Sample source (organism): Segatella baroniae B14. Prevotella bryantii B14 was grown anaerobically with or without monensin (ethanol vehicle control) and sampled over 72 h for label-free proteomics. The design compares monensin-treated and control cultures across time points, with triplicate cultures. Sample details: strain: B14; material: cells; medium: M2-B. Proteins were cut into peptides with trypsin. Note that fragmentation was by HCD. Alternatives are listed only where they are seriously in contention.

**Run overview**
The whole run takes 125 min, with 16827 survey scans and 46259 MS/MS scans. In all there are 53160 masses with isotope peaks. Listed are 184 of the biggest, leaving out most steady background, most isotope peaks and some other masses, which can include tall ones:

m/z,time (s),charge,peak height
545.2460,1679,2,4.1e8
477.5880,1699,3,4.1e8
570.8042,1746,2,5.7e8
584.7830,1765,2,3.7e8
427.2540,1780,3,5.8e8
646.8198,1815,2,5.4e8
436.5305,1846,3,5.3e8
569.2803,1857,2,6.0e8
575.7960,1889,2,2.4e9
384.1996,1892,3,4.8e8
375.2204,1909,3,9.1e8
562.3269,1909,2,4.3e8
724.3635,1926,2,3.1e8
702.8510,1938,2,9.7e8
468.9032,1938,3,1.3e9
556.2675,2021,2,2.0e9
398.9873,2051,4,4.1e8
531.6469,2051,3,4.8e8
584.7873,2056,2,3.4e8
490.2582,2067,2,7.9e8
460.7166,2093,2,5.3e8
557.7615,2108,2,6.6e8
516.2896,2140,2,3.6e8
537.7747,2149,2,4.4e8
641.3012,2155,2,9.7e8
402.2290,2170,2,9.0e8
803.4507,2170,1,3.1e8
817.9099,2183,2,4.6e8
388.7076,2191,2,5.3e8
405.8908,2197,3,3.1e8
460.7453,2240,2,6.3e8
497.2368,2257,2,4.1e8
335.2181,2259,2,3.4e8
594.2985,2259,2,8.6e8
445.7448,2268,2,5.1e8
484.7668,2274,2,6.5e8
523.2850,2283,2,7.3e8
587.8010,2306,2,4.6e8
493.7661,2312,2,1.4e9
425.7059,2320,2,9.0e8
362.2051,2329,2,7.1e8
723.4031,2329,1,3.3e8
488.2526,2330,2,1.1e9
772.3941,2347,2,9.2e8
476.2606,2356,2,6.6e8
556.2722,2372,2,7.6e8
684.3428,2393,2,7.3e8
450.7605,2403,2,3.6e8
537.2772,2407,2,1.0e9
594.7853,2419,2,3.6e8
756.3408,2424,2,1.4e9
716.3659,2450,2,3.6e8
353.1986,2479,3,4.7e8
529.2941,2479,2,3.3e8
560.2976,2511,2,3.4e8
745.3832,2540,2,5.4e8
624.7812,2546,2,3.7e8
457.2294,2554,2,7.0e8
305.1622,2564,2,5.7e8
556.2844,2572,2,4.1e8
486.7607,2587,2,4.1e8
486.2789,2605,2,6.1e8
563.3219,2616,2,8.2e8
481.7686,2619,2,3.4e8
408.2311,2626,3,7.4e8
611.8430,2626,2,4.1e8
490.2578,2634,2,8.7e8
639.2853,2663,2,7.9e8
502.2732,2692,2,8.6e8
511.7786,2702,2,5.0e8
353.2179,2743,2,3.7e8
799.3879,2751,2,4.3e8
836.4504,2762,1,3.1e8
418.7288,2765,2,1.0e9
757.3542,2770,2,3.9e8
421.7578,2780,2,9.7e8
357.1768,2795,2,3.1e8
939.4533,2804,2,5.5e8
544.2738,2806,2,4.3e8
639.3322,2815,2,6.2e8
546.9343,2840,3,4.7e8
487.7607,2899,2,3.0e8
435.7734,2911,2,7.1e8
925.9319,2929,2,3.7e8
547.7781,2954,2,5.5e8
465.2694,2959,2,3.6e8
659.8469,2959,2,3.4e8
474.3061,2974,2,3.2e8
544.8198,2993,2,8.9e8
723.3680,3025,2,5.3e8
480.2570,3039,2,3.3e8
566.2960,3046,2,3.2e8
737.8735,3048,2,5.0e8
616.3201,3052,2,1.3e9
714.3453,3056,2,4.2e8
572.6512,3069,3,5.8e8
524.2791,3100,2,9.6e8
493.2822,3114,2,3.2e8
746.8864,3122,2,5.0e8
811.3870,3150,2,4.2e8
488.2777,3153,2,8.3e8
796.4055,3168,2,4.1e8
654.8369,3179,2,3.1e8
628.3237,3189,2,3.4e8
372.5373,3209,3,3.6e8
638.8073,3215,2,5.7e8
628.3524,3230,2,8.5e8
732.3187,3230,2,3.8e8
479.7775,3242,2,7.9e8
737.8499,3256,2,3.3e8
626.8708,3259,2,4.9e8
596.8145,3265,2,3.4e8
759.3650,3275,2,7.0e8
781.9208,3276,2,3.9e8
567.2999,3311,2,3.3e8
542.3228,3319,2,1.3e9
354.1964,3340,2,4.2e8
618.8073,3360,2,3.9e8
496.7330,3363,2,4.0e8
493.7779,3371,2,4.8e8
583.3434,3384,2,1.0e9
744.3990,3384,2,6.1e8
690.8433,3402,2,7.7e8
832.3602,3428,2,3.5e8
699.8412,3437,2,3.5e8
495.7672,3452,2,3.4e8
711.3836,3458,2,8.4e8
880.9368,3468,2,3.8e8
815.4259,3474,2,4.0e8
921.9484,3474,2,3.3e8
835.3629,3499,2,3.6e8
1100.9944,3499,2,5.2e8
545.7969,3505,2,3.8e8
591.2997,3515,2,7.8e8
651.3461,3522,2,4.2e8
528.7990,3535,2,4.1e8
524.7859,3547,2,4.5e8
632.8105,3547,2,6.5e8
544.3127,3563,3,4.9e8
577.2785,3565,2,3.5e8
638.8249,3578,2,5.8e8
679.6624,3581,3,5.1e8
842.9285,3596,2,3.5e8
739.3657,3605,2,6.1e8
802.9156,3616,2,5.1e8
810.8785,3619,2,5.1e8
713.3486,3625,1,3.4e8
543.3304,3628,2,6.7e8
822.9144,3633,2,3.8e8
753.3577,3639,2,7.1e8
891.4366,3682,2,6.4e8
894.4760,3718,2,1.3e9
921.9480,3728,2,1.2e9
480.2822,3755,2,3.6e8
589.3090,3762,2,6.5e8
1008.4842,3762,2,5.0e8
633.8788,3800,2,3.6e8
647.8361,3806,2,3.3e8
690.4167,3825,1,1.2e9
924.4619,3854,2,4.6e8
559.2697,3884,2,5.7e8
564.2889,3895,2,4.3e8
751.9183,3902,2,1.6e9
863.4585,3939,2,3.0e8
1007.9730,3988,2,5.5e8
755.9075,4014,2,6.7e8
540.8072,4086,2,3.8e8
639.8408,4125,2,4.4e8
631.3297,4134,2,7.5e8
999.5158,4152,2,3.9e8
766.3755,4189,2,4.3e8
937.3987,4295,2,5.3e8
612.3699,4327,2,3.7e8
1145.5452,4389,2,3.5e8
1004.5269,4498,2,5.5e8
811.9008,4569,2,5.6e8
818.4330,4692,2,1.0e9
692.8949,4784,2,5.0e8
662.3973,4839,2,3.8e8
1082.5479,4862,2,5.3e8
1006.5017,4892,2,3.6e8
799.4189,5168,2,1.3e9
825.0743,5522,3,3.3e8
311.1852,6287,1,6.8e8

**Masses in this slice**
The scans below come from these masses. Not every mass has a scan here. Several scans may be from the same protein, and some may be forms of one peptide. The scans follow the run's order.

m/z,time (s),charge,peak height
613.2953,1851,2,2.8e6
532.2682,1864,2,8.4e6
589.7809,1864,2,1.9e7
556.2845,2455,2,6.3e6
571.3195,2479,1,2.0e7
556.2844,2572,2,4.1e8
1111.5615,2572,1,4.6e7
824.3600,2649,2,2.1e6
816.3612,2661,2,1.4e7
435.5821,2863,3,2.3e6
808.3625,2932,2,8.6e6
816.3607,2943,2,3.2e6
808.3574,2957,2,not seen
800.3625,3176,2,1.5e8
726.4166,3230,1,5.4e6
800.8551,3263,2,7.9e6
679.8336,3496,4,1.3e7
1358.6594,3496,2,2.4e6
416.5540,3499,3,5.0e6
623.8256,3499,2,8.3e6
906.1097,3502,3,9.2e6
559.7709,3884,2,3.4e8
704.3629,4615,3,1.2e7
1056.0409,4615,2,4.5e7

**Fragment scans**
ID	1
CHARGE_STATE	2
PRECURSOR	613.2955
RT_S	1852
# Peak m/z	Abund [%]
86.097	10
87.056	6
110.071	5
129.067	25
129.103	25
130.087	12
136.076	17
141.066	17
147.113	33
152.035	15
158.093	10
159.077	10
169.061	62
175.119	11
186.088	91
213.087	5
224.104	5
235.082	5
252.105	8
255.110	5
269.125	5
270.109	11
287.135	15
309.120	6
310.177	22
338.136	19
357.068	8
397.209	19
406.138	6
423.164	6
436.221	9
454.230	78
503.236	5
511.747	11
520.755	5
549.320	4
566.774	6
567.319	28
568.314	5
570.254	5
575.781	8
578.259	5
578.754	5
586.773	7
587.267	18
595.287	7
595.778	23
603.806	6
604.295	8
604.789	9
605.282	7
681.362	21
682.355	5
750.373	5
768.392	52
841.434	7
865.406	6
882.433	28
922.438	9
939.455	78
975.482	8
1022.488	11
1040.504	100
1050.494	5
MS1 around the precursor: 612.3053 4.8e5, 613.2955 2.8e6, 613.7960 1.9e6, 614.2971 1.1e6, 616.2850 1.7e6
Matches:
1) GQTGNSNIGSYK, 99%
Source protein: TonB-dependent receptor, plug (PBR_0363, D8DY14, Segatella baroniae)
Peak annotations: 86.097 immonium L/I; 87.056 immonium N; 129.103 y1-18; 130.087 y1-17; 136.076 immonium Y; 141.066 internal TG-18; 147.113 y1; 158.093 a2; 159.077 internal TG; 169.061 b2-17; 186.088 b2; 269.125 b3-18; 270.109 b3-17; 287.135 b3; 310.177 y2; 397.209 y3; 436.221 y4-18; 454.230 y4; 511.747 y10-18^2; 520.755 y10^2; 567.319 y5; 575.781 y11-18^2; 604.295 precursor-18^2; 681.362 y6; 750.373 y7-18; 768.392 y7; 865.406 y8-17; 882.433 y8; 939.455 y9; 1022.488 y10-18; 1040.504 y10

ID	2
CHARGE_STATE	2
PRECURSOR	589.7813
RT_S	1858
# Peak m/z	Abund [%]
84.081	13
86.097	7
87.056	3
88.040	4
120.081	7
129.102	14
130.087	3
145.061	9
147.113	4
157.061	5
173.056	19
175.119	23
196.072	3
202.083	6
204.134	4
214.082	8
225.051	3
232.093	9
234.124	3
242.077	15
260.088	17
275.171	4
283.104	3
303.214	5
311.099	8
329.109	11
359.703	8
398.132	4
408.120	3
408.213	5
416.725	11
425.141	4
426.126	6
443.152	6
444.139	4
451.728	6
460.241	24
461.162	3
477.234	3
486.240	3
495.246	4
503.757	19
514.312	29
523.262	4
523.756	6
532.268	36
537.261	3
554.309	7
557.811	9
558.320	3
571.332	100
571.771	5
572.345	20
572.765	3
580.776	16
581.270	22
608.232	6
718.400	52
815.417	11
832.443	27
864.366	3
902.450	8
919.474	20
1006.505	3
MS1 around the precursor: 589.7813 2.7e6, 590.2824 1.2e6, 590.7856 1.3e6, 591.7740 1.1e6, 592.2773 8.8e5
Matches:
1) DGSSNFGPNKR, 99%
Source protein: TonB-dependent receptor, plug (PBR_0363, D8DY14, Segatella baroniae)
Peak annotations: 84.081 immonium K-17; 87.056 immonium N; 88.040 a1; 120.081 immonium F; 145.061 a2; 173.056 b2; 175.119 y1; 202.083 internal SN; 232.093 a3; 242.077 b3-18; 260.088 b3; 303.214 y2; 329.109 b4-18; 359.703 y6^2; 408.213 y7-17^2; 416.725 y7^2; 443.152 b5-18; 444.139 b5-17; 451.728 y8-17^2; 460.241 y8^2; 461.162 b5; 495.246 y9-17^2; 503.757 y9^2; 514.312 y4; 523.262 y10-18^2; 523.756 y10-17^2; 532.268 y10^2; 554.309 y5-17; 571.332 y5; 580.776 precursor-18^2; 581.270 precursor-17^2; 608.232 b6; 718.400 y6; 815.417 y7-17; 832.443 y7; 902.450 y8-17; 919.474 y8; 1006.505 y9

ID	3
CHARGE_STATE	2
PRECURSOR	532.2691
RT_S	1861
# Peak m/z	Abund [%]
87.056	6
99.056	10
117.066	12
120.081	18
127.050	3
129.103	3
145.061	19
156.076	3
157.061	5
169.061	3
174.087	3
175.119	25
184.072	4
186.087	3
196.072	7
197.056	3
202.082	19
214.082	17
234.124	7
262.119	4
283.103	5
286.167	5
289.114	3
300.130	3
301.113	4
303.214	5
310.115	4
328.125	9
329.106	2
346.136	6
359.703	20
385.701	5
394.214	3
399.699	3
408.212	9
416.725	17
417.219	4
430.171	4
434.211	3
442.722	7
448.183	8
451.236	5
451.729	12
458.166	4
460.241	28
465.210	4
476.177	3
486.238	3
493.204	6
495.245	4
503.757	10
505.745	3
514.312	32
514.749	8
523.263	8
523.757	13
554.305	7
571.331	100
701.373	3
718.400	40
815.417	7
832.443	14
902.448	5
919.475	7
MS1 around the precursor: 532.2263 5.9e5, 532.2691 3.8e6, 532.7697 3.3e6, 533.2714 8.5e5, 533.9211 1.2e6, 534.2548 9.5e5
Compared with scan 2, this peptide measures about 115.02 Da lighter. The two peak together, so the shorter may have broken off the longer in the ion source. Recurring here: that scan's y5, y6, y6^2, y7, y7^2, y8, y8^2 and y9^2. Moved by the same mass: scan 2's b3 to 145.061 (b2 here), b5 to 346.136 (b4 here), b6 to 493.204 (b5 here).
Matches:
1) GSSNFGPNKR, 99%
Source protein: TonB-dependent receptor, plug (PBR_0363, D8DY14, Segatella baroniae)
Peak annotations: 87.056 immonium N; 117.066 a2; 120.081 immonium F; 127.050 b2-18; 145.061 b2; 174.087 internal SN-28; 175.119 y1; 184.072 internal SN-18; 202.082 internal SN; 214.082 b3-18; 234.124 internal NF-28; 262.119 internal NF; 286.167 y5^2; 289.114 internal SSN; 303.214 y2; 328.125 b4-18; 329.106 b4-17; 346.136 b4; 359.703 y6^2; 408.212 y7-17^2; 416.725 y7^2; 451.236 y8-18^2; 451.729 y8-17^2; 460.241 y8^2; 465.210 a5; 476.177 b5-17; 493.204 b5; 495.245 y9-17^2; 503.757 y9^2; 514.312 y4; 523.263 precursor-18^2; 523.757 precursor-17^2; 554.305 y5-17; 571.331 y5; 701.373 y6-17; 718.400 y6; 815.417 y7-17; 832.443 y7; 902.448 y8-17; 919.475 y8

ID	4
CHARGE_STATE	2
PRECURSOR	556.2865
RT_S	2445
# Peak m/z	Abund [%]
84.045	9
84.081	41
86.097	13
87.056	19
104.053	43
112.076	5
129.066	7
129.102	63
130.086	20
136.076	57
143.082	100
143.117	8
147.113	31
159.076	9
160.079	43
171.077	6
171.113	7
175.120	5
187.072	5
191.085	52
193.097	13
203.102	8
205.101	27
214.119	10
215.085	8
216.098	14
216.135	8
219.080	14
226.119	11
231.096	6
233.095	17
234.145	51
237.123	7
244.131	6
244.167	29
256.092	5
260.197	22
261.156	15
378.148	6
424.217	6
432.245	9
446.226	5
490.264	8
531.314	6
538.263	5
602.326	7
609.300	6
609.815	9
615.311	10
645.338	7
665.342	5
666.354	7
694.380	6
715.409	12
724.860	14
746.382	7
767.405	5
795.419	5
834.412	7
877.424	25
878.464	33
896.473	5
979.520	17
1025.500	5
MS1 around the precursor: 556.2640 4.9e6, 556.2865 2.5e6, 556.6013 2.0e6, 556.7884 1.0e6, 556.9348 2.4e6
Matches:
1) TNTTYVGDLK, 99%
Source protein: TonB-dependent receptor, plug (PBR_0363, D8DY14, Segatella baroniae)
Peak annotations: 84.081 immonium K-17; 86.097 immonium L/I; 87.056 immonium N; 129.102 y1-18; 130.086 y1-17; 136.076 immonium Y; 147.113 y1; 216.098 b2; 260.197 y2; 432.245 y4; 531.314 y5; 694.380 y6; 795.419 y7; 878.464 y8-18; 896.473 y8
Likely co-fragmented peptide: SMTELRDPQANYNK, charge 3, m/z 556.27; its peaks: 219.080 b2; 261.156 y2; 424.217 y3; 538.263 y4; 609.300 y5; 834.412 y7

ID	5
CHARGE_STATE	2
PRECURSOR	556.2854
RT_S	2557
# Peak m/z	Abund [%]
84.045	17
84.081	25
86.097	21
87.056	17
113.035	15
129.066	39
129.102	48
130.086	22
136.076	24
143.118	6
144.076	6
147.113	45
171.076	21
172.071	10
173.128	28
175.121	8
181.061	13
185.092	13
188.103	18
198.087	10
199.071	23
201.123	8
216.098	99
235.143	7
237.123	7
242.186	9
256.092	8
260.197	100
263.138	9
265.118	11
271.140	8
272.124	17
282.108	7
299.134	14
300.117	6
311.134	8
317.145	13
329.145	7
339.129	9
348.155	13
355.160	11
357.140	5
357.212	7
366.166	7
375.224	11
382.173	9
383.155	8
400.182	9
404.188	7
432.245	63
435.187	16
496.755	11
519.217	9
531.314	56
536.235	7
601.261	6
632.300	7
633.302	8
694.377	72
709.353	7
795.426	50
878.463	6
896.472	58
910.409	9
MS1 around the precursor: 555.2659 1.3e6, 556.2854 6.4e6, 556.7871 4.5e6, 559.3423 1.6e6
Same precursor as scan 4, but 2 min later. The peaks in common include that scan's b2, y1, y2, y4, y5, y6, y7 and y8.
Matches:
1) TNTTYVGDLK, 99%
Source protein: TonB-dependent receptor, plug (PBR_0363, D8DY14, Segatella baroniae)
Peak annotations: 84.081 immonium K-17; 86.097 immonium L/I; 87.056 immonium N; 129.102 y1-18; 130.086 y1-17; 136.076 immonium Y; 147.113 y1; 188.103 a2; 198.087 b2-18; 199.071 b2-17; 216.098 b2; 235.143 internal YV-28; 237.123 internal TY-28; 242.186 y2-18; 260.197 y2; 263.138 internal YV; 265.118 internal TY; 272.124 internal VGD; 299.134 b3-18; 300.117 b3-17; 317.145 b3; 348.155 internal TTY-18; 357.212 y3-18; 366.166 internal TTY; 375.224 y3; 400.182 b4-18; 432.245 y4; 435.187 internal YVGD; 496.755 y9-18^2; 531.314 y5; 694.377 y6; 795.426 y7; 878.463 y8-18; 896.472 y8

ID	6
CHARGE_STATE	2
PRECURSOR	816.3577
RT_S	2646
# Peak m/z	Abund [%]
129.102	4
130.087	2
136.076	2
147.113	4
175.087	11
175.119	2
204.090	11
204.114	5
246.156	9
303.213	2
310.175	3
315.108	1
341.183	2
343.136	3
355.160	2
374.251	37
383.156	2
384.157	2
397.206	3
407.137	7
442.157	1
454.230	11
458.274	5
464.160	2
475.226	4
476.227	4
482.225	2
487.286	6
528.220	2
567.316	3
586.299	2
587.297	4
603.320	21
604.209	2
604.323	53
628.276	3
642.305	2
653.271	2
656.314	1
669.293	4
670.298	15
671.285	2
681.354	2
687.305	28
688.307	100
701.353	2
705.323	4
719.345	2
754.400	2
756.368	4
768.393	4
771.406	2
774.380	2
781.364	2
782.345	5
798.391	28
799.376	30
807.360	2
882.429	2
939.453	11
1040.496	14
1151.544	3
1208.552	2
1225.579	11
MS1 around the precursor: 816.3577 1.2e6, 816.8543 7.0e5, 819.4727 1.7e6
Relative to scan 1, this peptide measures about 406.12 Da heavier. Recurring here: scan 1's y3, y4, y5, y6, y7, y8, y9 and y10.
Matches:
1) M(+15.99)GW(+15.99)GQTGNSNIGSYK, 75%
Source protein: TonB-dependent receptor, plug (PBR_0363, D8DY14, Segatella baroniae), if the peptide is right
Peak annotations: 129.102 y1-18; 130.087 y1-17; 136.076 immonium Y; 147.113 y1; 310.175 y2; 397.206 y3; 407.137 b3; 454.230 y4; 464.160 b4; 528.220 b5-64; 567.316 y5; 681.354 y6; 705.323 y13-18^2; 768.393 y7; 807.360 precursor-18^2; 882.429 y8; 939.453 y9; 1040.496 y10; 1151.544 y11-17; 1208.552 y12-17; 1225.579 y12

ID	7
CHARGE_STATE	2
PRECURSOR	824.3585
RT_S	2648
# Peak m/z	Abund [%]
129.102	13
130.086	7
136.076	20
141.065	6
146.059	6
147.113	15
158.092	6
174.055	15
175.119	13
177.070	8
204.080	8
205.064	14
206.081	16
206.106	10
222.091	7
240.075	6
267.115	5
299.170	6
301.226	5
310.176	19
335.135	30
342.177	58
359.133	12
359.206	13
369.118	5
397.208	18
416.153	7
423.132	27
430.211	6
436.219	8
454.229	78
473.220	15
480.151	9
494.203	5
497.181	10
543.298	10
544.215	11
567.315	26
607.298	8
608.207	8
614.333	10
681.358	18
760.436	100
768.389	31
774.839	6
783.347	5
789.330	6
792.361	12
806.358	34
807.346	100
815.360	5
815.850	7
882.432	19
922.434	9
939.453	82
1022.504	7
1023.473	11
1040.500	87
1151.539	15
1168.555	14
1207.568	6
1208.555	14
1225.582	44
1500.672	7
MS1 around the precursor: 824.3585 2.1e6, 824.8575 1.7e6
Relative to scan 1, the neutral mass is about 422.13 Da heavier. Recurring here: scan 1's y3, y4, y5, y6, y7, y8, y9 and y10. Shifted by that mass: that scan's b2 to 608.207 (b5 here).
Matches:
1) M(+15.99)GW(+31.99)GQTGNSNIGSYK, 90%
Source protein: TonB-dependent receptor, plug (PBR_0363, D8DY14, Segatella baroniae)
Peak annotations: 129.102 y1-18; 130.086 y1-17; 136.076 immonium Y; 141.065 b2-64; 147.113 y1; 177.070 a2; 205.064 b2; 310.176 y2; 359.133 b3-64; 397.208 y3; 416.153 b4-64; 423.132 b3; 436.219 y4-18; 454.229 y4; 480.151 b4; 544.215 b5-64; 567.315 y5; 608.207 b5; 681.358 y6; 768.389 y7; 792.361 precursor-64^2; 815.850 precursor-17^2; 882.432 y8; 922.434 y9-17; 939.453 y9; 1023.473 y10-17; 1040.500 y10; 1151.539 y11-17; 1168.555 y11; 1207.568 y12-18; 1208.555 y12-17; 1225.582 y12; 1500.672 y14

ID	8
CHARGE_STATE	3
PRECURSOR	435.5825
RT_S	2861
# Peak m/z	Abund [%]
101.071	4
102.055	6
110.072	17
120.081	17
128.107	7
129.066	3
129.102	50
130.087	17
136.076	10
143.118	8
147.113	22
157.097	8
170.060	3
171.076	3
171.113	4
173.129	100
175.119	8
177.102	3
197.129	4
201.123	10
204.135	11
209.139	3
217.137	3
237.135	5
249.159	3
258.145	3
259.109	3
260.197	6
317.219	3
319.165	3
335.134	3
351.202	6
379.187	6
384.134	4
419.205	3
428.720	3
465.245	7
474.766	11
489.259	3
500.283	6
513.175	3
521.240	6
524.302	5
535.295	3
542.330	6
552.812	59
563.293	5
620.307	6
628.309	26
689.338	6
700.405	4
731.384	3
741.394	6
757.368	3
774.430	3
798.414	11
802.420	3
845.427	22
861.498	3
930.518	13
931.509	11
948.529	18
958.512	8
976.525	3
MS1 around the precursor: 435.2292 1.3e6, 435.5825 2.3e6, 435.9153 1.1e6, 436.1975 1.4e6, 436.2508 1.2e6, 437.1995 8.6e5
Matches:
1) SLGVSYRPANLK, 99%
Source protein: TonB-dependent receptor, plug (PBR_0363, D8DY14, Segatella baroniae)
Peak annotations: 129.102 y1-18; 130.087 y1-17; 136.076 immonium Y; 143.118 internal LG-28; 147.113 y1; 157.097 internal GV; 171.113 internal LG; 173.129 a2; 201.123 b2; 258.145 b3; 260.197 y2; 474.766 y8^2; 524.302 y9^2; 542.330 y5; 552.812 y10^2; 861.498 y7; 930.518 y8-18; 931.509 b9; 948.529 y8

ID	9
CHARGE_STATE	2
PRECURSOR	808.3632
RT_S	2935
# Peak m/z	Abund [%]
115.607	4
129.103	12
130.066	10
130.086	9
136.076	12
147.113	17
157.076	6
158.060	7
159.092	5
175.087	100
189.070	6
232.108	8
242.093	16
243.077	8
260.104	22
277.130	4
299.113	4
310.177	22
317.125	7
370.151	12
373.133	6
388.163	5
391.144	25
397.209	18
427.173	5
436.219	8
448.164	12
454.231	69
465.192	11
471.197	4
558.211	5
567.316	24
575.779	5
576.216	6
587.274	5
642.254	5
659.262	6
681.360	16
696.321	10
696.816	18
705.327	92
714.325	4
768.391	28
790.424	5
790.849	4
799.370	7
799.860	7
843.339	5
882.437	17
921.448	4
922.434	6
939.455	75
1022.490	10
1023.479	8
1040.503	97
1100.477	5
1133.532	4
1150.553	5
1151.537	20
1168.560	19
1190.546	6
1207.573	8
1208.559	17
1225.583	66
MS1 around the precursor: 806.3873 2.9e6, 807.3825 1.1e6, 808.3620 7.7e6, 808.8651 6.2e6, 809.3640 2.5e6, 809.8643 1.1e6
Against scan 7, this peptide measures about 31.99 Da lighter. Shared peaks include that scan's y5, y6, y7, y8, y9, y10, y11 and y12. Moved by the same mass: scan 7's b3 to 391.144, b4 to 448.164.
Matches:
1) M(+15.99)GWGQTGNSNIGSYK, 95%
Source protein: TonB-dependent receptor, plug (PBR_0363, D8DY14, Segatella baroniae)
Peak annotations: 129.103 y1-18; 130.086 y1-17; 136.076 immonium Y; 147.113 y1; 159.092 immonium W; 310.177 y2; 373.133 b3-18; 391.144 b3; 397.209 y3; 436.219 y4-18; 448.164 b4; 454.231 y4; 558.211 b5-18; 567.316 y5; 575.779 y11-18^2; 659.262 b6-18; 681.360 y6; 768.391 y7; 882.437 y8; 921.448 y9-18; 922.434 y9-17; 939.455 y9; 1022.490 y10-18; 1023.479 y10-17; 1040.503 y10; 1150.553 y11-18; 1151.537 y11-17; 1168.560 y11; 1207.573 y12-18; 1208.559 y12-17; 1225.583 y12

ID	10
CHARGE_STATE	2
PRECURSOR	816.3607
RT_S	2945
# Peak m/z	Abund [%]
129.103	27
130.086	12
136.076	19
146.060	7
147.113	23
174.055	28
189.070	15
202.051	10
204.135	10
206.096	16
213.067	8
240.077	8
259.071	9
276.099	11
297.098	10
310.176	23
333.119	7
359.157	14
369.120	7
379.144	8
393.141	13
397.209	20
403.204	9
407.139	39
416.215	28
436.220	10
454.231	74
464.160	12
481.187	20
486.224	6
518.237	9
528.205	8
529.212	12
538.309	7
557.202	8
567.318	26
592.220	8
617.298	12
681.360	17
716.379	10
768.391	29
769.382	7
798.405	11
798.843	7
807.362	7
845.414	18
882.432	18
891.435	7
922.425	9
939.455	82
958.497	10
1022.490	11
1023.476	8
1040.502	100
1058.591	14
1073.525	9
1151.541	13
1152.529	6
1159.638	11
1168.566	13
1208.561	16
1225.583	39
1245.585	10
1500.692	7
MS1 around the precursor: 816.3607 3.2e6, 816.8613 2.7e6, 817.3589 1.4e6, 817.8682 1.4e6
Compared with scan 7, the neutral mass is about 16.00 Da lighter. Recurring here: scan 7's y5, y6, y7, y8, y9, y10, y11 and y12. Shifted by that mass: that scan's b2 to 189.070, b3 to 407.139, b4 to 464.160, b5 to 592.220.
Matches:
1) MGW(+31.99)GQTGNSNIGSYK, 90%
Source protein: TonB-dependent receptor, plug (PBR_0363, D8DY14, Segatella baroniae)
Peak annotations: 129.103 y1-18; 130.086 y1-17; 136.076 immonium Y; 147.113 y1; 189.070 b2; 276.099 internal GW(+31.99); 310.176 y2; 333.119 internal GW(+31.99)G; 379.144 a3; 397.209 y3; 407.139 b3; 436.220 y4-18; 454.231 y4; 464.160 b4; 567.318 y5; 592.220 b5; 681.360 y6; 768.391 y7; 807.362 precursor-18^2; 882.432 y8; 922.425 y9-17; 939.455 y9; 1022.490 y10-18; 1023.476 y10-17; 1040.502 y10; 1151.541 y11-17; 1168.566 y11; 1208.561 y12-17; 1225.583 y12

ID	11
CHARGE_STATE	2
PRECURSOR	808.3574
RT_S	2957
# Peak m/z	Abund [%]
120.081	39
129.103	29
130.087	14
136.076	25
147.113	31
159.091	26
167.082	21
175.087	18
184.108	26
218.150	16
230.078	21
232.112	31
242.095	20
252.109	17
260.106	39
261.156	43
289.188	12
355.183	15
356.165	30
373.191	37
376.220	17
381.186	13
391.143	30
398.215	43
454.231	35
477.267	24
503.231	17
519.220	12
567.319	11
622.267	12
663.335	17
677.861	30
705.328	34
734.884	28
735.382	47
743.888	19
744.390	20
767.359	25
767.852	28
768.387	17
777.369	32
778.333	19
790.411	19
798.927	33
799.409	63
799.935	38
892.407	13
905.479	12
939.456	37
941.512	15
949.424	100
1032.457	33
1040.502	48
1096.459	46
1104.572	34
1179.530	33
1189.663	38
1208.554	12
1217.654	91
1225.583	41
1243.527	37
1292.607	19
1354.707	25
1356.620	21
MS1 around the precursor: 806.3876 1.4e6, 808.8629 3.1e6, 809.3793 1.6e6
The same precursor as scan 9 and at about the same time. Shared peaks include scan 9's b3, y1, y4, y5, y7, y9, y10 and y12.
Matches:
1) M(+15.99)GWGQTGNSNIGSYK, 98%
Source protein: TonB-dependent receptor, plug (PBR_0363, D8DY14, Segatella baroniae)
Peak annotations: 129.103 y1-18; 130.087 y1-17; 136.076 immonium Y; 147.113 y1; 159.091 immonium W; 391.143 b3; 454.231 y4; 567.319 y5; 768.387 y7; 939.456 y9; 1040.502 y10; 1208.554 y12-17; 1225.583 y12

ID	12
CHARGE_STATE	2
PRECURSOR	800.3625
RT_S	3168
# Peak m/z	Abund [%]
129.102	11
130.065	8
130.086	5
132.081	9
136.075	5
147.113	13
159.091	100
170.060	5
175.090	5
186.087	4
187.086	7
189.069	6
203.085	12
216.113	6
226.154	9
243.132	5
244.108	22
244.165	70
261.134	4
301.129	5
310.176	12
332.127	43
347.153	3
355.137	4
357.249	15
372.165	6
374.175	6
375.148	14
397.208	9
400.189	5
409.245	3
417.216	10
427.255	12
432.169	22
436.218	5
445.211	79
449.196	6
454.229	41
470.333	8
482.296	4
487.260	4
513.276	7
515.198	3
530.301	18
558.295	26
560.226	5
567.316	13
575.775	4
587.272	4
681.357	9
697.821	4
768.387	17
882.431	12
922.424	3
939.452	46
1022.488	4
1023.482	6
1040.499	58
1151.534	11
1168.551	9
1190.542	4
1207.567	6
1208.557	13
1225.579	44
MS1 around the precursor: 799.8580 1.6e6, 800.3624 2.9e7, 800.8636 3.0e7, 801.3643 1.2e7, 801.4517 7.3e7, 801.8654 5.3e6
Compared with scan 11, this peptide measures about 15.99 Da lighter. Recurring here: scan 11's y1, y4, y5, y7, y9, y10 and y12. Shifted by that mass: scan 11's b3 to 375.148.
Matches:
1) MGWGQTGNSNIGSYK, 99%
Source protein: TonB-dependent receptor, plug (PBR_0363, D8DY14, Segatella baroniae)
Peak annotations: 129.102 y1-18; 130.086 y1-17; 136.075 immonium Y; 147.113 y1; 159.091 immonium W; 186.087 internal GQ; 189.069 b2; 216.113 internal GW-28; 244.108 internal GW; 301.129 internal GWG; 310.176 y2; 347.153 a3; 372.165 internal WGQ; 375.148 b3; 397.208 y3; 432.169 b4; 436.218 y4-18; 454.229 y4; 560.226 b5; 567.316 y5; 575.775 y11-18^2; 681.357 y6; 697.821 y13-17^2; 768.387 y7; 882.431 y8; 922.424 y9-17; 939.452 y9; 1022.488 y10-18; 1023.482 y10-17; 1040.499 y10; 1151.534 y11-17; 1168.551 y11; 1207.567 y12-18; 1208.557 y12-17; 1225.579 y12

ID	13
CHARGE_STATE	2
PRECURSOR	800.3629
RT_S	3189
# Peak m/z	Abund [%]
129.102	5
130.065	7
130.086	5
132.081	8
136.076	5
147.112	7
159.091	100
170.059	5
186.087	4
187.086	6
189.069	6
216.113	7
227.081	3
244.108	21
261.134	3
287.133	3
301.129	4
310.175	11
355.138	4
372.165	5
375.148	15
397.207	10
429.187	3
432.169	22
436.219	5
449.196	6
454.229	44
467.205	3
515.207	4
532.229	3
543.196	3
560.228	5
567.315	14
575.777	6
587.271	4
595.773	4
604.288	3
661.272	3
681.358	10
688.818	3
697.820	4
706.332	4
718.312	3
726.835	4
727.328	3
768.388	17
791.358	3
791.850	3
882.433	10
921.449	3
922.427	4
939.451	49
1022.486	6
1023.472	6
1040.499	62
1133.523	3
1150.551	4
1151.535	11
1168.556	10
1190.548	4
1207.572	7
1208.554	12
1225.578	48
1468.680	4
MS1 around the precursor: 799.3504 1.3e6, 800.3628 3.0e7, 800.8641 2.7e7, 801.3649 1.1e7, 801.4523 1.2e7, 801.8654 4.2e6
Same precursor as scan 12 and at about the same time. The peaks in common include scan 12's y5, y6, y7, y8, y9, y10, y11 and y12.
Matches:
1) MGWGQTGNSNIGSYK, 99%
Source protein: TonB-dependent receptor, plug (PBR_0363, D8DY14, Segatella baroniae)
Peak annotations: 129.102 y1-18; 130.086 y1-17; 136.076 immonium Y; 147.112 y1; 159.091 immonium W; 186.087 internal GQ; 189.069 b2; 216.113 internal GW-28; 244.108 internal GW; 287.133 internal GQT; 301.129 internal GWG; 310.175 y2; 372.165 internal WGQ; 375.148 b3; 397.207 y3; 429.187 internal GWGQ; 432.169 b4; 436.219 y4-18; 454.229 y4; 532.229 a5; 543.196 b5-17; 560.228 b5; 567.315 y5; 575.777 y11-18^2; 604.288 y12-18^2; 661.272 b6; 681.358 y6; 697.820 y13-17^2; 706.332 y13^2; 768.388 y7; 791.358 precursor-18^2; 791.850 precursor-17^2; 882.433 y8; 921.449 y9-18; 922.427 y9-17; 939.451 y9; 1022.486 y10-18; 1023.472 y10-17; 1040.499 y10; 1150.551 y11-18; 1151.535 y11-17; 1168.556 y11; 1207.572 y12-18; 1208.554 y12-17; 1225.578 y12; 1468.680 y14

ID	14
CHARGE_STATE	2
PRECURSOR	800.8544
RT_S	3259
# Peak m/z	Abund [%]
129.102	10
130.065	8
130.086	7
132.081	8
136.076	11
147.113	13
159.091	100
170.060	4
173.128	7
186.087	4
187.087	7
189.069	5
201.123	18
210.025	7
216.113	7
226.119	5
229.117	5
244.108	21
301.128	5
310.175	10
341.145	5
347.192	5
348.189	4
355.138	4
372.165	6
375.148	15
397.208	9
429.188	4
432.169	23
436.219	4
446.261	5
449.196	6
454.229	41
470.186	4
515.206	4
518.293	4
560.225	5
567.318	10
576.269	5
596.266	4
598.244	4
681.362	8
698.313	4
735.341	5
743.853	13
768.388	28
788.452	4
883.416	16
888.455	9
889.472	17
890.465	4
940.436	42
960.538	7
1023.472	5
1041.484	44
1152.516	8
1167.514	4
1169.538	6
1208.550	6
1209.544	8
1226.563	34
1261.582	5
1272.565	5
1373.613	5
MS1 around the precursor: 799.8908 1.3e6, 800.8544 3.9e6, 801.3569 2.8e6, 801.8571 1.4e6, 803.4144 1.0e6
Compared with scan 13, the neutral mass is about 0.98 Da heavier. Shared peaks include that scan's b5, y1, y2, y3, y4, y5, y6 and y7. Moved by the same mass: scan 13's y8 to 883.416, y9 to 940.436, y10 to 1041.484, y11 to 1169.538, y12 to 1226.563.
Matches:
1) MGWGQTGN(+0.98)SNIGSYK, 99%
Source protein: TonB-dependent receptor, plug (PBR_0363, D8DY14, Segatella baroniae)
Peak annotations: 129.102 y1-18; 130.086 y1-17; 136.076 immonium Y; 147.113 y1; 159.091 immonium W; 186.087 internal GQ; 189.069 b2; 216.113 internal GW-28; 244.108 internal GW; 301.128 internal GWG; 310.175 y2; 372.165 internal WGQ; 375.148 b3; 397.208 y3; 429.188 internal GWGQ; 432.169 b4; 436.219 y4-18; 454.229 y4; 560.225 b5; 567.318 y5; 576.269 y11-18^2; 681.362 y6; 698.313 y13-17^2; 735.341 y14^2; 768.388 y7; 883.416 y8; 940.436 y9; 1023.472 y10-18; 1041.484 y10; 1152.516 y11-17; 1169.538 y11; 1208.550 y12-18; 1209.544 y12-17; 1226.563 y12

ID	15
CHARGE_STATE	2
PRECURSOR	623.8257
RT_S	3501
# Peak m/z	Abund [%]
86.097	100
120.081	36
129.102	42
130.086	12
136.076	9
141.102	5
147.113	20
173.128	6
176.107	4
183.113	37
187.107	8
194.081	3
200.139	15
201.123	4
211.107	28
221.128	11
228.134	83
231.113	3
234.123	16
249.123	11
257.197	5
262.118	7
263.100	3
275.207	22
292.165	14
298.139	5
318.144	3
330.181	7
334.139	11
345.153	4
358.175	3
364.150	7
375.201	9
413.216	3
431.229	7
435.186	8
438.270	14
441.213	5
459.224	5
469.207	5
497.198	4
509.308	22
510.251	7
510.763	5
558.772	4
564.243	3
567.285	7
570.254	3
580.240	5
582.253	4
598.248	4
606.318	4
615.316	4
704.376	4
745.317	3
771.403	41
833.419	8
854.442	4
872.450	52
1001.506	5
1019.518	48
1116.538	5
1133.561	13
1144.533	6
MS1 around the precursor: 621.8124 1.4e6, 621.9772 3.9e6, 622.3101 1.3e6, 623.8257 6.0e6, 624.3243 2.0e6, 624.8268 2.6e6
Matches:
1) LNFTFDAYKK, 99%
Source protein: TonB-dependent receptor, plug (PBR_0363, D8DY14, Segatella baroniae)
Peak annotations: 86.097 immonium L/I; 120.081 immonium F; 129.102 y1-18; 130.086 y1-17; 136.076 immonium Y; 147.113 y1; 200.139 a2; 211.107 b2-17; 221.128 internal FT-28; 228.134 b2; 231.113 internal FT-18; 234.123 internal NF-28; 249.123 internal FT; 257.197 y2-18; 262.118 internal NF; 263.100 internal FD; 275.207 y2; 292.165 internal YK; 334.139 internal FDA; 358.175 b3-17; 364.150 internal TFD; 375.201 b3; 435.186 internal TFDA; 438.270 y3; 459.224 b4-17; 497.198 internal FDAY; 509.308 y4; 558.772 y9-17^2; 567.285 y9^2; 606.318 y5-18; 615.316 precursor-17^2; 771.403 y6; 854.442 y7-18; 872.450 y7; 1001.506 y8-18; 1019.518 y8; 1116.538 y9-17; 1133.561 y9

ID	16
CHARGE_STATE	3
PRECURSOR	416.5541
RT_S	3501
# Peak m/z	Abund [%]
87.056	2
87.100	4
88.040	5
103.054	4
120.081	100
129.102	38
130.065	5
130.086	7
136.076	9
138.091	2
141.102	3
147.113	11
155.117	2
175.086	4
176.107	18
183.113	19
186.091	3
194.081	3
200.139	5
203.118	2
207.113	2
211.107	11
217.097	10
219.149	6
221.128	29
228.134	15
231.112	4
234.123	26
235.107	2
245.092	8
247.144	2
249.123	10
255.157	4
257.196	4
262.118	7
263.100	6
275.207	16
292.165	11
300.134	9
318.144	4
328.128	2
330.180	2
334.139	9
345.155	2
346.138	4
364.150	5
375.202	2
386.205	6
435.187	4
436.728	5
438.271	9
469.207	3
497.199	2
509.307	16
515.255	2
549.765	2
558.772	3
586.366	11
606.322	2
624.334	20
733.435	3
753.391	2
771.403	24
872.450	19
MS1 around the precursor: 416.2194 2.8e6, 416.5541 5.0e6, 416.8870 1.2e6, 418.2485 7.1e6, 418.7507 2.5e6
Matches:
1) LNFTFDAYKK as its M+1 isotope, 99%
Source protein: TonB-dependent receptor, plug (PBR_0363, D8DY14, Segatella baroniae)
Peak annotations: 87.056 immonium N; 88.040 immonium D; 120.081 immonium F; 129.102 y1-18; 130.086 y1-17; 136.076 immonium Y; 147.113 y1; 200.139 a2; 207.113 internal AY-28; 211.107 b2-17; 221.128 internal FT-28; 228.134 b2; 231.112 internal FT-18; 234.123 internal NF-28; 235.107 internal AY; 249.123 internal FT; 255.157 y4^2; 257.196 y2-18; 262.118 internal NF; 263.100 internal FD; 275.207 y2; 292.165 internal YK; 334.139 internal FDA; 346.138 internal TFD-18; 364.150 internal TFD; 375.202 b3; 386.205 y6^2; 435.187 internal TFDA; 436.728 y7^2; 438.271 y3; 497.199 internal FDAY; 509.307 y4; 558.772 y9-17^2; 606.322 y5-18; 624.334 y5; 753.391 y6-18; 771.403 y6; 872.450 y7

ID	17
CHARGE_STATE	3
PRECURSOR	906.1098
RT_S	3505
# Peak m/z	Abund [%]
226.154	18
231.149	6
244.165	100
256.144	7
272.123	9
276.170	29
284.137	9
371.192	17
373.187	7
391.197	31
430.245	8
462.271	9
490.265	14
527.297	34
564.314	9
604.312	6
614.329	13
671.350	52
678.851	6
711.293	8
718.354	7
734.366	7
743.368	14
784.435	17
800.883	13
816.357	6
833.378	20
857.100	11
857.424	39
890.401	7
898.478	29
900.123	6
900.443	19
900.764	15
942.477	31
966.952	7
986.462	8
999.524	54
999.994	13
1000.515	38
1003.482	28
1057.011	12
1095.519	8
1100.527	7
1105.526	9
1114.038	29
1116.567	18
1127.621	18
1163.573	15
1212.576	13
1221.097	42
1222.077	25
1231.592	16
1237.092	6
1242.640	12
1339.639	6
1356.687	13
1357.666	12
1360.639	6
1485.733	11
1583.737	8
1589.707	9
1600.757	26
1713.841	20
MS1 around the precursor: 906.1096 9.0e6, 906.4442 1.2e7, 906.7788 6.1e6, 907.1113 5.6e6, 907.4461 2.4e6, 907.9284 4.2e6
Matches:
1) FKDVNNDGIIDENDKTNIGSPWPK, 99%
Source protein: TonB-dependent receptor, plug (PBR_0363, D8DY14, Segatella baroniae)
Peak annotations: 226.154 y2-18; 244.165 y2; 256.144 internal PW-28; 276.170 b2; 284.137 internal PW; 373.187 b3-18; 391.197 b3; 430.245 y3; 462.271 a4; 490.265 b4; 527.297 y4; 564.314 y10^2; 604.312 b5; 614.329 y5; 671.350 y6; 678.851 y12^2; 718.354 b6; 734.366 y13-18^2; 743.368 y13^2; 784.435 y7; 800.883 y14^2; 816.357 b7-17; 833.378 b7; 857.424 y15^2; 890.401 b8; 898.478 y8; 900.443 precursor-17^3; 942.477 y17^2; 966.952 b17^2; 986.462 b9-17; 999.524 y9; 999.994 y18^2; 1003.482 b9; 1057.011 y19^2; 1095.519 b20^2; 1105.526 y20-17^2; 1114.038 y20^2; 1116.567 b10; 1127.621 y10; 1163.573 y21^2; 1212.576 y22-17^2; 1231.592 b11; 1237.092 b22^2; 1242.640 y11; 1356.687 y12; 1360.639 b12; 1485.733 y13; 1583.737 y14-17; 1589.707 b14; 1600.757 y14; 1713.841 y15

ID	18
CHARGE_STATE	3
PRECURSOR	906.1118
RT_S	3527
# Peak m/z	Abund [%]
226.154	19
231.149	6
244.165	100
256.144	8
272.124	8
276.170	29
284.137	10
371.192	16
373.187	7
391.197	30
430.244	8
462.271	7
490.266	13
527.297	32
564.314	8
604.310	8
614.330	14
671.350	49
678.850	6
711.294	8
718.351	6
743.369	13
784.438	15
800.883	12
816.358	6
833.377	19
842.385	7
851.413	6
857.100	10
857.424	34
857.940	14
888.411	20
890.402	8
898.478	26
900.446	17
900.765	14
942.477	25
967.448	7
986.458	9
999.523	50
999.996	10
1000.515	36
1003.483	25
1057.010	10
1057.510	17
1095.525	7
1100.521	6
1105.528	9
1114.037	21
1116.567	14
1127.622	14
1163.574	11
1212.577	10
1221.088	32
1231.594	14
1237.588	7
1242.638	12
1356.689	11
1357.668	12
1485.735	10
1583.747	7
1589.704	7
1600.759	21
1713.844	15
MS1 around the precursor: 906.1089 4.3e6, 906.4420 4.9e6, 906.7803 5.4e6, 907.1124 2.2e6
The same precursor as scan 17 and at about the same time. Shared peaks include that scan's y14^2, y15, y15^2, y17^2, y18^2, y19^2, y20^2 and y21^2.
Matches:
1) FKDVNNDGIIDENDKTNIGSPWPK, 99%
Source protein: TonB-dependent receptor, plug (PBR_0363, D8DY14, Segatella baroniae)
Peak annotations: 226.154 y2-18; 244.165 y2; 256.144 internal PW-28; 276.170 b2; 284.137 internal PW; 373.187 b3-18; 391.197 b3; 430.244 y3; 462.271 a4; 490.266 b4; 527.297 y4; 564.314 y10^2; 604.310 b5; 614.330 y5; 671.350 y6; 678.850 y12^2; 718.351 b6; 743.369 y13^2; 784.438 y7; 800.883 y14^2; 816.358 b7-17; 833.377 b7; 857.424 y15^2; 890.402 b8; 898.478 y8; 942.477 y17^2; 986.458 b9-17; 999.523 y9; 999.996 y18^2; 1003.483 b9; 1057.010 y19^2; 1057.510 y19^2 M+1; 1095.525 b20^2; 1105.528 y20-17^2; 1114.037 y20^2; 1116.567 b10; 1127.622 y10; 1163.574 y21^2; 1212.577 y22-17^2; 1221.088 y22^2; 1231.594 b11; 1242.638 y11; 1356.689 y12; 1485.735 y13; 1589.704 b14; 1600.759 y14; 1713.844 y15

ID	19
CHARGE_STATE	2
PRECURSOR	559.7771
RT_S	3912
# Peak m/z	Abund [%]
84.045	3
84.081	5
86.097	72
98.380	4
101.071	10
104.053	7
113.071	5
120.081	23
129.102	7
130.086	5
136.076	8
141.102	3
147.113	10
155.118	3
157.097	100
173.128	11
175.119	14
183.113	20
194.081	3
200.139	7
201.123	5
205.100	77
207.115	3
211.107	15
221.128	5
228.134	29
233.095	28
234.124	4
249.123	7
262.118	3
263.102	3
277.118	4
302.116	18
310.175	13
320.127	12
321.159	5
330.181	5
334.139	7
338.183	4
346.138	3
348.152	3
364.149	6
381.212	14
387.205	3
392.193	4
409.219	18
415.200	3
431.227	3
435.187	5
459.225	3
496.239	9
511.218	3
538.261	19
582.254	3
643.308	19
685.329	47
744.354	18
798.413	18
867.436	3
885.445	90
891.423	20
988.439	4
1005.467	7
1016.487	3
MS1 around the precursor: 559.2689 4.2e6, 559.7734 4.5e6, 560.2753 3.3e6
Against scan 15, this peptide measures about 128.10 Da lighter. Shared peaks include that scan's b2 and y1. Moved by the same mass: scan 15's y3 to 310.175 (y2 here), y4 to 381.212 (y3 here), y6 to 643.308 (y5 here), y7 to 744.354 (y6 here), y8 to 891.423 (y7 here).
Matches:
1) LNFTFDAYK, 99%
Source protein: TonB-dependent receptor, plug (PBR_0363, D8DY14, Segatella baroniae)
Peak annotations: 84.081 immonium K-17; 86.097 immonium L/I; 120.081 immonium F; 129.102 y1-18; 130.086 y1-17; 136.076 immonium Y; 147.113 y1; 200.139 a2; 211.107 b2-17; 228.134 b2; 310.175 y2; 334.139 internal FDA; 346.138 internal TFD-18; 364.149 internal TFD; 381.212 y3; 435.187 internal TFDA; 459.225 b4-17; 496.239 y4; 511.218 internal FTFD; 643.308 y5; 744.354 y6; 891.423 y7; 988.439 y8-17; 1005.467 y8
Likely co-fragmented peptide: TMSLFEAYR, charge 2, m/z 559.27; its peaks: 175.119 y1; 233.095 b2; 320.127 b3; 338.183 y2; 409.219 y3; 538.261 y4; 685.329 y5; 798.413 y6; 885.445 y7; 1016.487 y8

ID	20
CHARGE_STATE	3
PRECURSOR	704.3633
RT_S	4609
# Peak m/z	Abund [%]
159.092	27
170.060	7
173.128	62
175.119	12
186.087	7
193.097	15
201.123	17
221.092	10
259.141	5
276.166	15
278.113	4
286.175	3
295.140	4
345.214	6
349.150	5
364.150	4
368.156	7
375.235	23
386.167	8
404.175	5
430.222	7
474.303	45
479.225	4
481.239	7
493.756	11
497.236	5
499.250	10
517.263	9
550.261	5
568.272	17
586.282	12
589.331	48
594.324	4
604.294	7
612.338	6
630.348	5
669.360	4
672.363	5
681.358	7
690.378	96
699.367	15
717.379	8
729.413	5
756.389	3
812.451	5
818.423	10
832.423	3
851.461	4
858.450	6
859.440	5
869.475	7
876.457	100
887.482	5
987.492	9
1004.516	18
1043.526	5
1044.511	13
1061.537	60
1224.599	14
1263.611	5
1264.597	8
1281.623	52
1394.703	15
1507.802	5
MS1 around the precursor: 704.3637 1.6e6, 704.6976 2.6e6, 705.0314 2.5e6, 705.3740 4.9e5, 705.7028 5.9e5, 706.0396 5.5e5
Matches:
1) SLSGSTALLGYGQWTDVVTR, 99%
Source protein: TonB-dependent receptor, plug (PBR_0363, D8DY14, Segatella baroniae)
Peak annotations: 159.092 immonium W; 173.128 a2; 175.119 y1; 186.087 internal GQ; 193.097 internal GY-28; 201.123 b2; 221.092 internal GY; 259.141 y2-17; 276.166 y2; 278.113 internal GYG; 286.175 internal TAL; 349.150 internal YGQ; 375.235 y3; 430.222 y7-17^2; 474.303 y4; 493.756 y8-18^2; 586.282 b7-18; 589.331 y5; 604.294 b7; 672.363 y6-18; 690.378 y6; 699.367 b8-18; 717.379 b8; 812.451 b9-18; 858.450 y7-18; 869.475 b10-18; 876.457 y7; 887.482 b10; 987.492 y8-17; 1004.516 y8; 1043.526 y9-18; 1044.511 y9-17; 1061.537 y9; 1224.599 y10; 1263.611 y11-18; 1264.597 y11-17; 1281.623 y11; 1394.703 y12; 1507.802 y13

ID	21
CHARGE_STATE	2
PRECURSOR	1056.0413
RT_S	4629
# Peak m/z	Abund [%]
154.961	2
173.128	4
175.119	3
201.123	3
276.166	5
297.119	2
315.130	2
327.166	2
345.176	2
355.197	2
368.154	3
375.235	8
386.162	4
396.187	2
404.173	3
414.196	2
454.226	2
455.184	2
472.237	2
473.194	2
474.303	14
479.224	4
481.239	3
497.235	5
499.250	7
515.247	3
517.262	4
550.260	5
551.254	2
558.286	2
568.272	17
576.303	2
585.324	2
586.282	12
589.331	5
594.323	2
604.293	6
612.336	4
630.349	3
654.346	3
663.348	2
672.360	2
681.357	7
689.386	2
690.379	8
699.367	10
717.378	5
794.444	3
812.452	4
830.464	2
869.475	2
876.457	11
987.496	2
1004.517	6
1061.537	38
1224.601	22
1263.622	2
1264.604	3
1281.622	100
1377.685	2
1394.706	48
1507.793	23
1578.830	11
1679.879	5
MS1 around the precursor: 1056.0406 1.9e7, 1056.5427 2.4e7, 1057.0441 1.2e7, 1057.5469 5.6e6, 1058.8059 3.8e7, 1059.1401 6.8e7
Same neutral mass as scan 20, at another charge and at about the same time. The peaks in common include that scan's y6, y7, y8, y9, y10, y11, y12 and y13.
Matches:
1) SLSGSTALLGYGQWTDVVTR, 99%
Source protein: TonB-dependent receptor, plug (PBR_0363, D8DY14, Segatella baroniae)
Peak annotations: 173.128 a2; 175.119 y1; 201.123 b2; 276.166 y2; 327.166 b4-18; 345.176 b4; 375.235 y3; 414.196 b5-18; 474.303 y4; 515.247 b6-18; 586.282 b7-18; 589.331 y5; 604.293 b7; 689.386 a8; 690.379 y6; 699.367 b8-18; 717.378 b8; 812.452 b9-18; 830.464 b9; 869.475 b10-18; 876.457 y7; 987.496 y8-17; 1004.517 y8; 1061.537 y9; 1224.601 y10; 1263.622 y11-18; 1264.604 y11-17; 1281.622 y11; 1377.685 y12-17; 1394.706 y12; 1507.793 y13; 1578.830 y14; 1679.879 y15

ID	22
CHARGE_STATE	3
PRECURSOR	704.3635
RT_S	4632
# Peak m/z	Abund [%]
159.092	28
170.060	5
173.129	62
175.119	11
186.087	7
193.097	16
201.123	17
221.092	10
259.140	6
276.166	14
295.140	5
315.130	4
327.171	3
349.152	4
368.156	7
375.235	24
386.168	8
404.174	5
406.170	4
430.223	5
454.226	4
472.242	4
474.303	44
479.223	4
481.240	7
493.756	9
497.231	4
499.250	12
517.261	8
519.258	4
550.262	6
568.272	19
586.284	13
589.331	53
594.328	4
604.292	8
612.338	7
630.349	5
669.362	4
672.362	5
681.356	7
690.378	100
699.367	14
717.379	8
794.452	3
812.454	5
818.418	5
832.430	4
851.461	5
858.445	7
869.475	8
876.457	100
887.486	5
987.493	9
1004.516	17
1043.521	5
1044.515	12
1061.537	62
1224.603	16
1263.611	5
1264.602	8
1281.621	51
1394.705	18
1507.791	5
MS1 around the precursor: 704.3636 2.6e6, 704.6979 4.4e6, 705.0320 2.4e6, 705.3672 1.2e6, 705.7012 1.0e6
Same precursor as scan 20 and at about the same time. The peaks in common include that scan's y6, y7, y8, y9, y10, y11, y12 and y13.
Matches:
1) SLSGSTALLGYGQWTDVVTR, 99%
Source protein: TonB-dependent receptor, plug (PBR_0363, D8DY14, Segatella baroniae)
Peak annotations: 159.092 immonium W; 173.129 a2; 175.119 y1; 186.087 internal GQ; 193.097 internal GY-28; 201.123 b2; 221.092 internal GY; 259.140 y2-17; 276.166 y2; 349.152 internal YGQ; 375.235 y3; 406.170 internal GYGQ; 430.223 y7-17^2; 474.303 y4; 493.756 y8-18^2; 586.284 b7-18; 589.331 y5; 604.292 b7; 672.362 y6-18; 690.378 y6; 699.367 b8-18; 717.379 b8; 812.454 b9-18; 858.445 y7-18; 869.475 b10-18; 876.457 y7; 887.486 b10; 987.493 y8-17; 1004.516 y8; 1043.521 y9-18; 1044.515 y9-17; 1061.537 y9; 1224.603 y10; 1263.611 y11-18; 1264.602 y11-17; 1281.621 y11; 1394.705 y12; 1507.791 y13

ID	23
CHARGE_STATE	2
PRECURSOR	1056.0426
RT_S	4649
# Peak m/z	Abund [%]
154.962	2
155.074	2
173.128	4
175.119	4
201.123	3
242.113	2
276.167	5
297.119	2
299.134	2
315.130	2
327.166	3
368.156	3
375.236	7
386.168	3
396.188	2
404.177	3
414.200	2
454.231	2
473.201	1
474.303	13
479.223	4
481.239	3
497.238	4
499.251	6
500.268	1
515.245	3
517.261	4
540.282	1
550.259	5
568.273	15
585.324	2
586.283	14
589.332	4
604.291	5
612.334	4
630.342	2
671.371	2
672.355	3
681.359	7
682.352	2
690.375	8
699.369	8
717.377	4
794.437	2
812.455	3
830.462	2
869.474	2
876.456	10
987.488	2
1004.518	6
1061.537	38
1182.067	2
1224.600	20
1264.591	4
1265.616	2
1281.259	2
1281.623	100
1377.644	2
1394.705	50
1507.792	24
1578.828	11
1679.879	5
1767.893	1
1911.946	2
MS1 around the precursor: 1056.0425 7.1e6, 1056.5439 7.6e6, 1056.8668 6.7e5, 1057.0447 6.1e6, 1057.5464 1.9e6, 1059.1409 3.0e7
The same neutral mass as scan 22, at another charge and at about the same time. Shared peaks include that scan's y6, y7, y8, y9, y10, y11, y12 and y13.
Matches:
1) SLSGSTALLGYGQWTDVVTR, 99%
Source protein: TonB-dependent receptor, plug (PBR_0363, D8DY14, Segatella baroniae)
Peak annotations: 173.128 a2; 175.119 y1; 201.123 b2; 276.167 y2; 327.166 b4-18; 375.236 y3; 414.200 b5-18; 474.303 y4; 515.245 b6-18; 586.283 b7-18; 589.332 y5; 604.291 b7; 690.375 y6; 699.369 b8-18; 717.377 b8; 812.455 b9-18; 830.462 b9; 869.474 b10-18; 876.456 y7; 987.488 y8-17; 1004.518 y8; 1061.537 y9; 1224.600 y10; 1264.591 y11-17; 1281.623 y11; 1394.705 y12; 1507.792 y13; 1578.828 y14; 1679.879 y15

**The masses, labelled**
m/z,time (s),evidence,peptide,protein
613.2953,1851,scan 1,GQTGNSNIGSYK,"TonB-dependent receptor, plug (D8DY14)"
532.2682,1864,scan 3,GSSNFGPNKR,"TonB-dependent receptor, plug (D8DY14)"
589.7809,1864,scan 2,DGSSNFGPNKR,"TonB-dependent receptor, plug (D8DY14)"
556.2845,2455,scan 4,TNTTYVGDLK,"TonB-dependent receptor, plug (D8DY14)"
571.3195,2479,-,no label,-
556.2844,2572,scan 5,TNTTYVGDLK,"TonB-dependent receptor, plug (D8DY14)"
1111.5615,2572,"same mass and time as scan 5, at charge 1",TNTTYVGDLK,"TonB-dependent receptor, plug (D8DY14)"
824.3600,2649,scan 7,M(+15.99)GW(+31.99)GQTGNSNIGSYK,"TonB-dependent receptor, plug (D8DY14)"
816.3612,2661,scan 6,M(+15.99)GW(+15.99)GQTGNSNIGSYK (uncertain),"TonB-dependent receptor, plug (D8DY14), if the peptide is right"
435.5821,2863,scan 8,SLGVSYRPANLK,"TonB-dependent receptor, plug (D8DY14)"
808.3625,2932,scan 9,M(+15.99)GWGQTGNSNIGSYK,"TonB-dependent receptor, plug (D8DY14)"
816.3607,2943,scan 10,MGW(+31.99)GQTGNSNIGSYK,"TonB-dependent receptor, plug (D8DY14)"
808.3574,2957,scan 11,M(+15.99)GWGQTGNSNIGSYK,"TonB-dependent receptor, plug (D8DY14)"
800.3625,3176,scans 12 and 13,MGWGQTGNSNIGSYK,"TonB-dependent receptor, plug (D8DY14)"
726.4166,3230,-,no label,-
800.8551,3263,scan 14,MGWGQTGN(+0.98)SNIGSYK,"TonB-dependent receptor, plug (D8DY14)"
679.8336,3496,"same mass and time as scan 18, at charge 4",FKDVNNDGIIDENDKTNIGSPWPK,"TonB-dependent receptor, plug (D8DY14)"
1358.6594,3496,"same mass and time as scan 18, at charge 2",FKDVNNDGIIDENDKTNIGSPWPK,"TonB-dependent receptor, plug (D8DY14)"
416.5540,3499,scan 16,LNFTFDAYKK as its M+1 isotope,"TonB-dependent receptor, plug (D8DY14)"
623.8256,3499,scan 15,LNFTFDAYKK,"TonB-dependent receptor, plug (D8DY14)"
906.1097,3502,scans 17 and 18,FKDVNNDGIIDENDKTNIGSPWPK,"TonB-dependent receptor, plug (D8DY14)"
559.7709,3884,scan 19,LNFTFDAYK,"TonB-dependent receptor, plug (D8DY14)"
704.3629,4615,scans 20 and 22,SLSGSTALLGYGQWTDVVTR,"TonB-dependent receptor, plug (D8DY14)"
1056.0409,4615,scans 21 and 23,SLSGSTALLGYGQWTDVVTR,"TonB-dependent receptor, plug (D8DY14)"

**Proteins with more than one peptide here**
- Scans 1, 2, 3, 4, 5, 7, 8, 9, 10, 11, 12, 13, 14, 15, 16, 17, 18, 19, 20, 21, 22 and 23: 10 peptides of TonB-dependent receptor, plug (PBR_0363, D8DY14, Segatella baroniae). These scans cover residues 603-613, 647-661, 672-683, 708-717, 788-807 and 866-899 of its 1084 residues. Scan 6 may belong here too.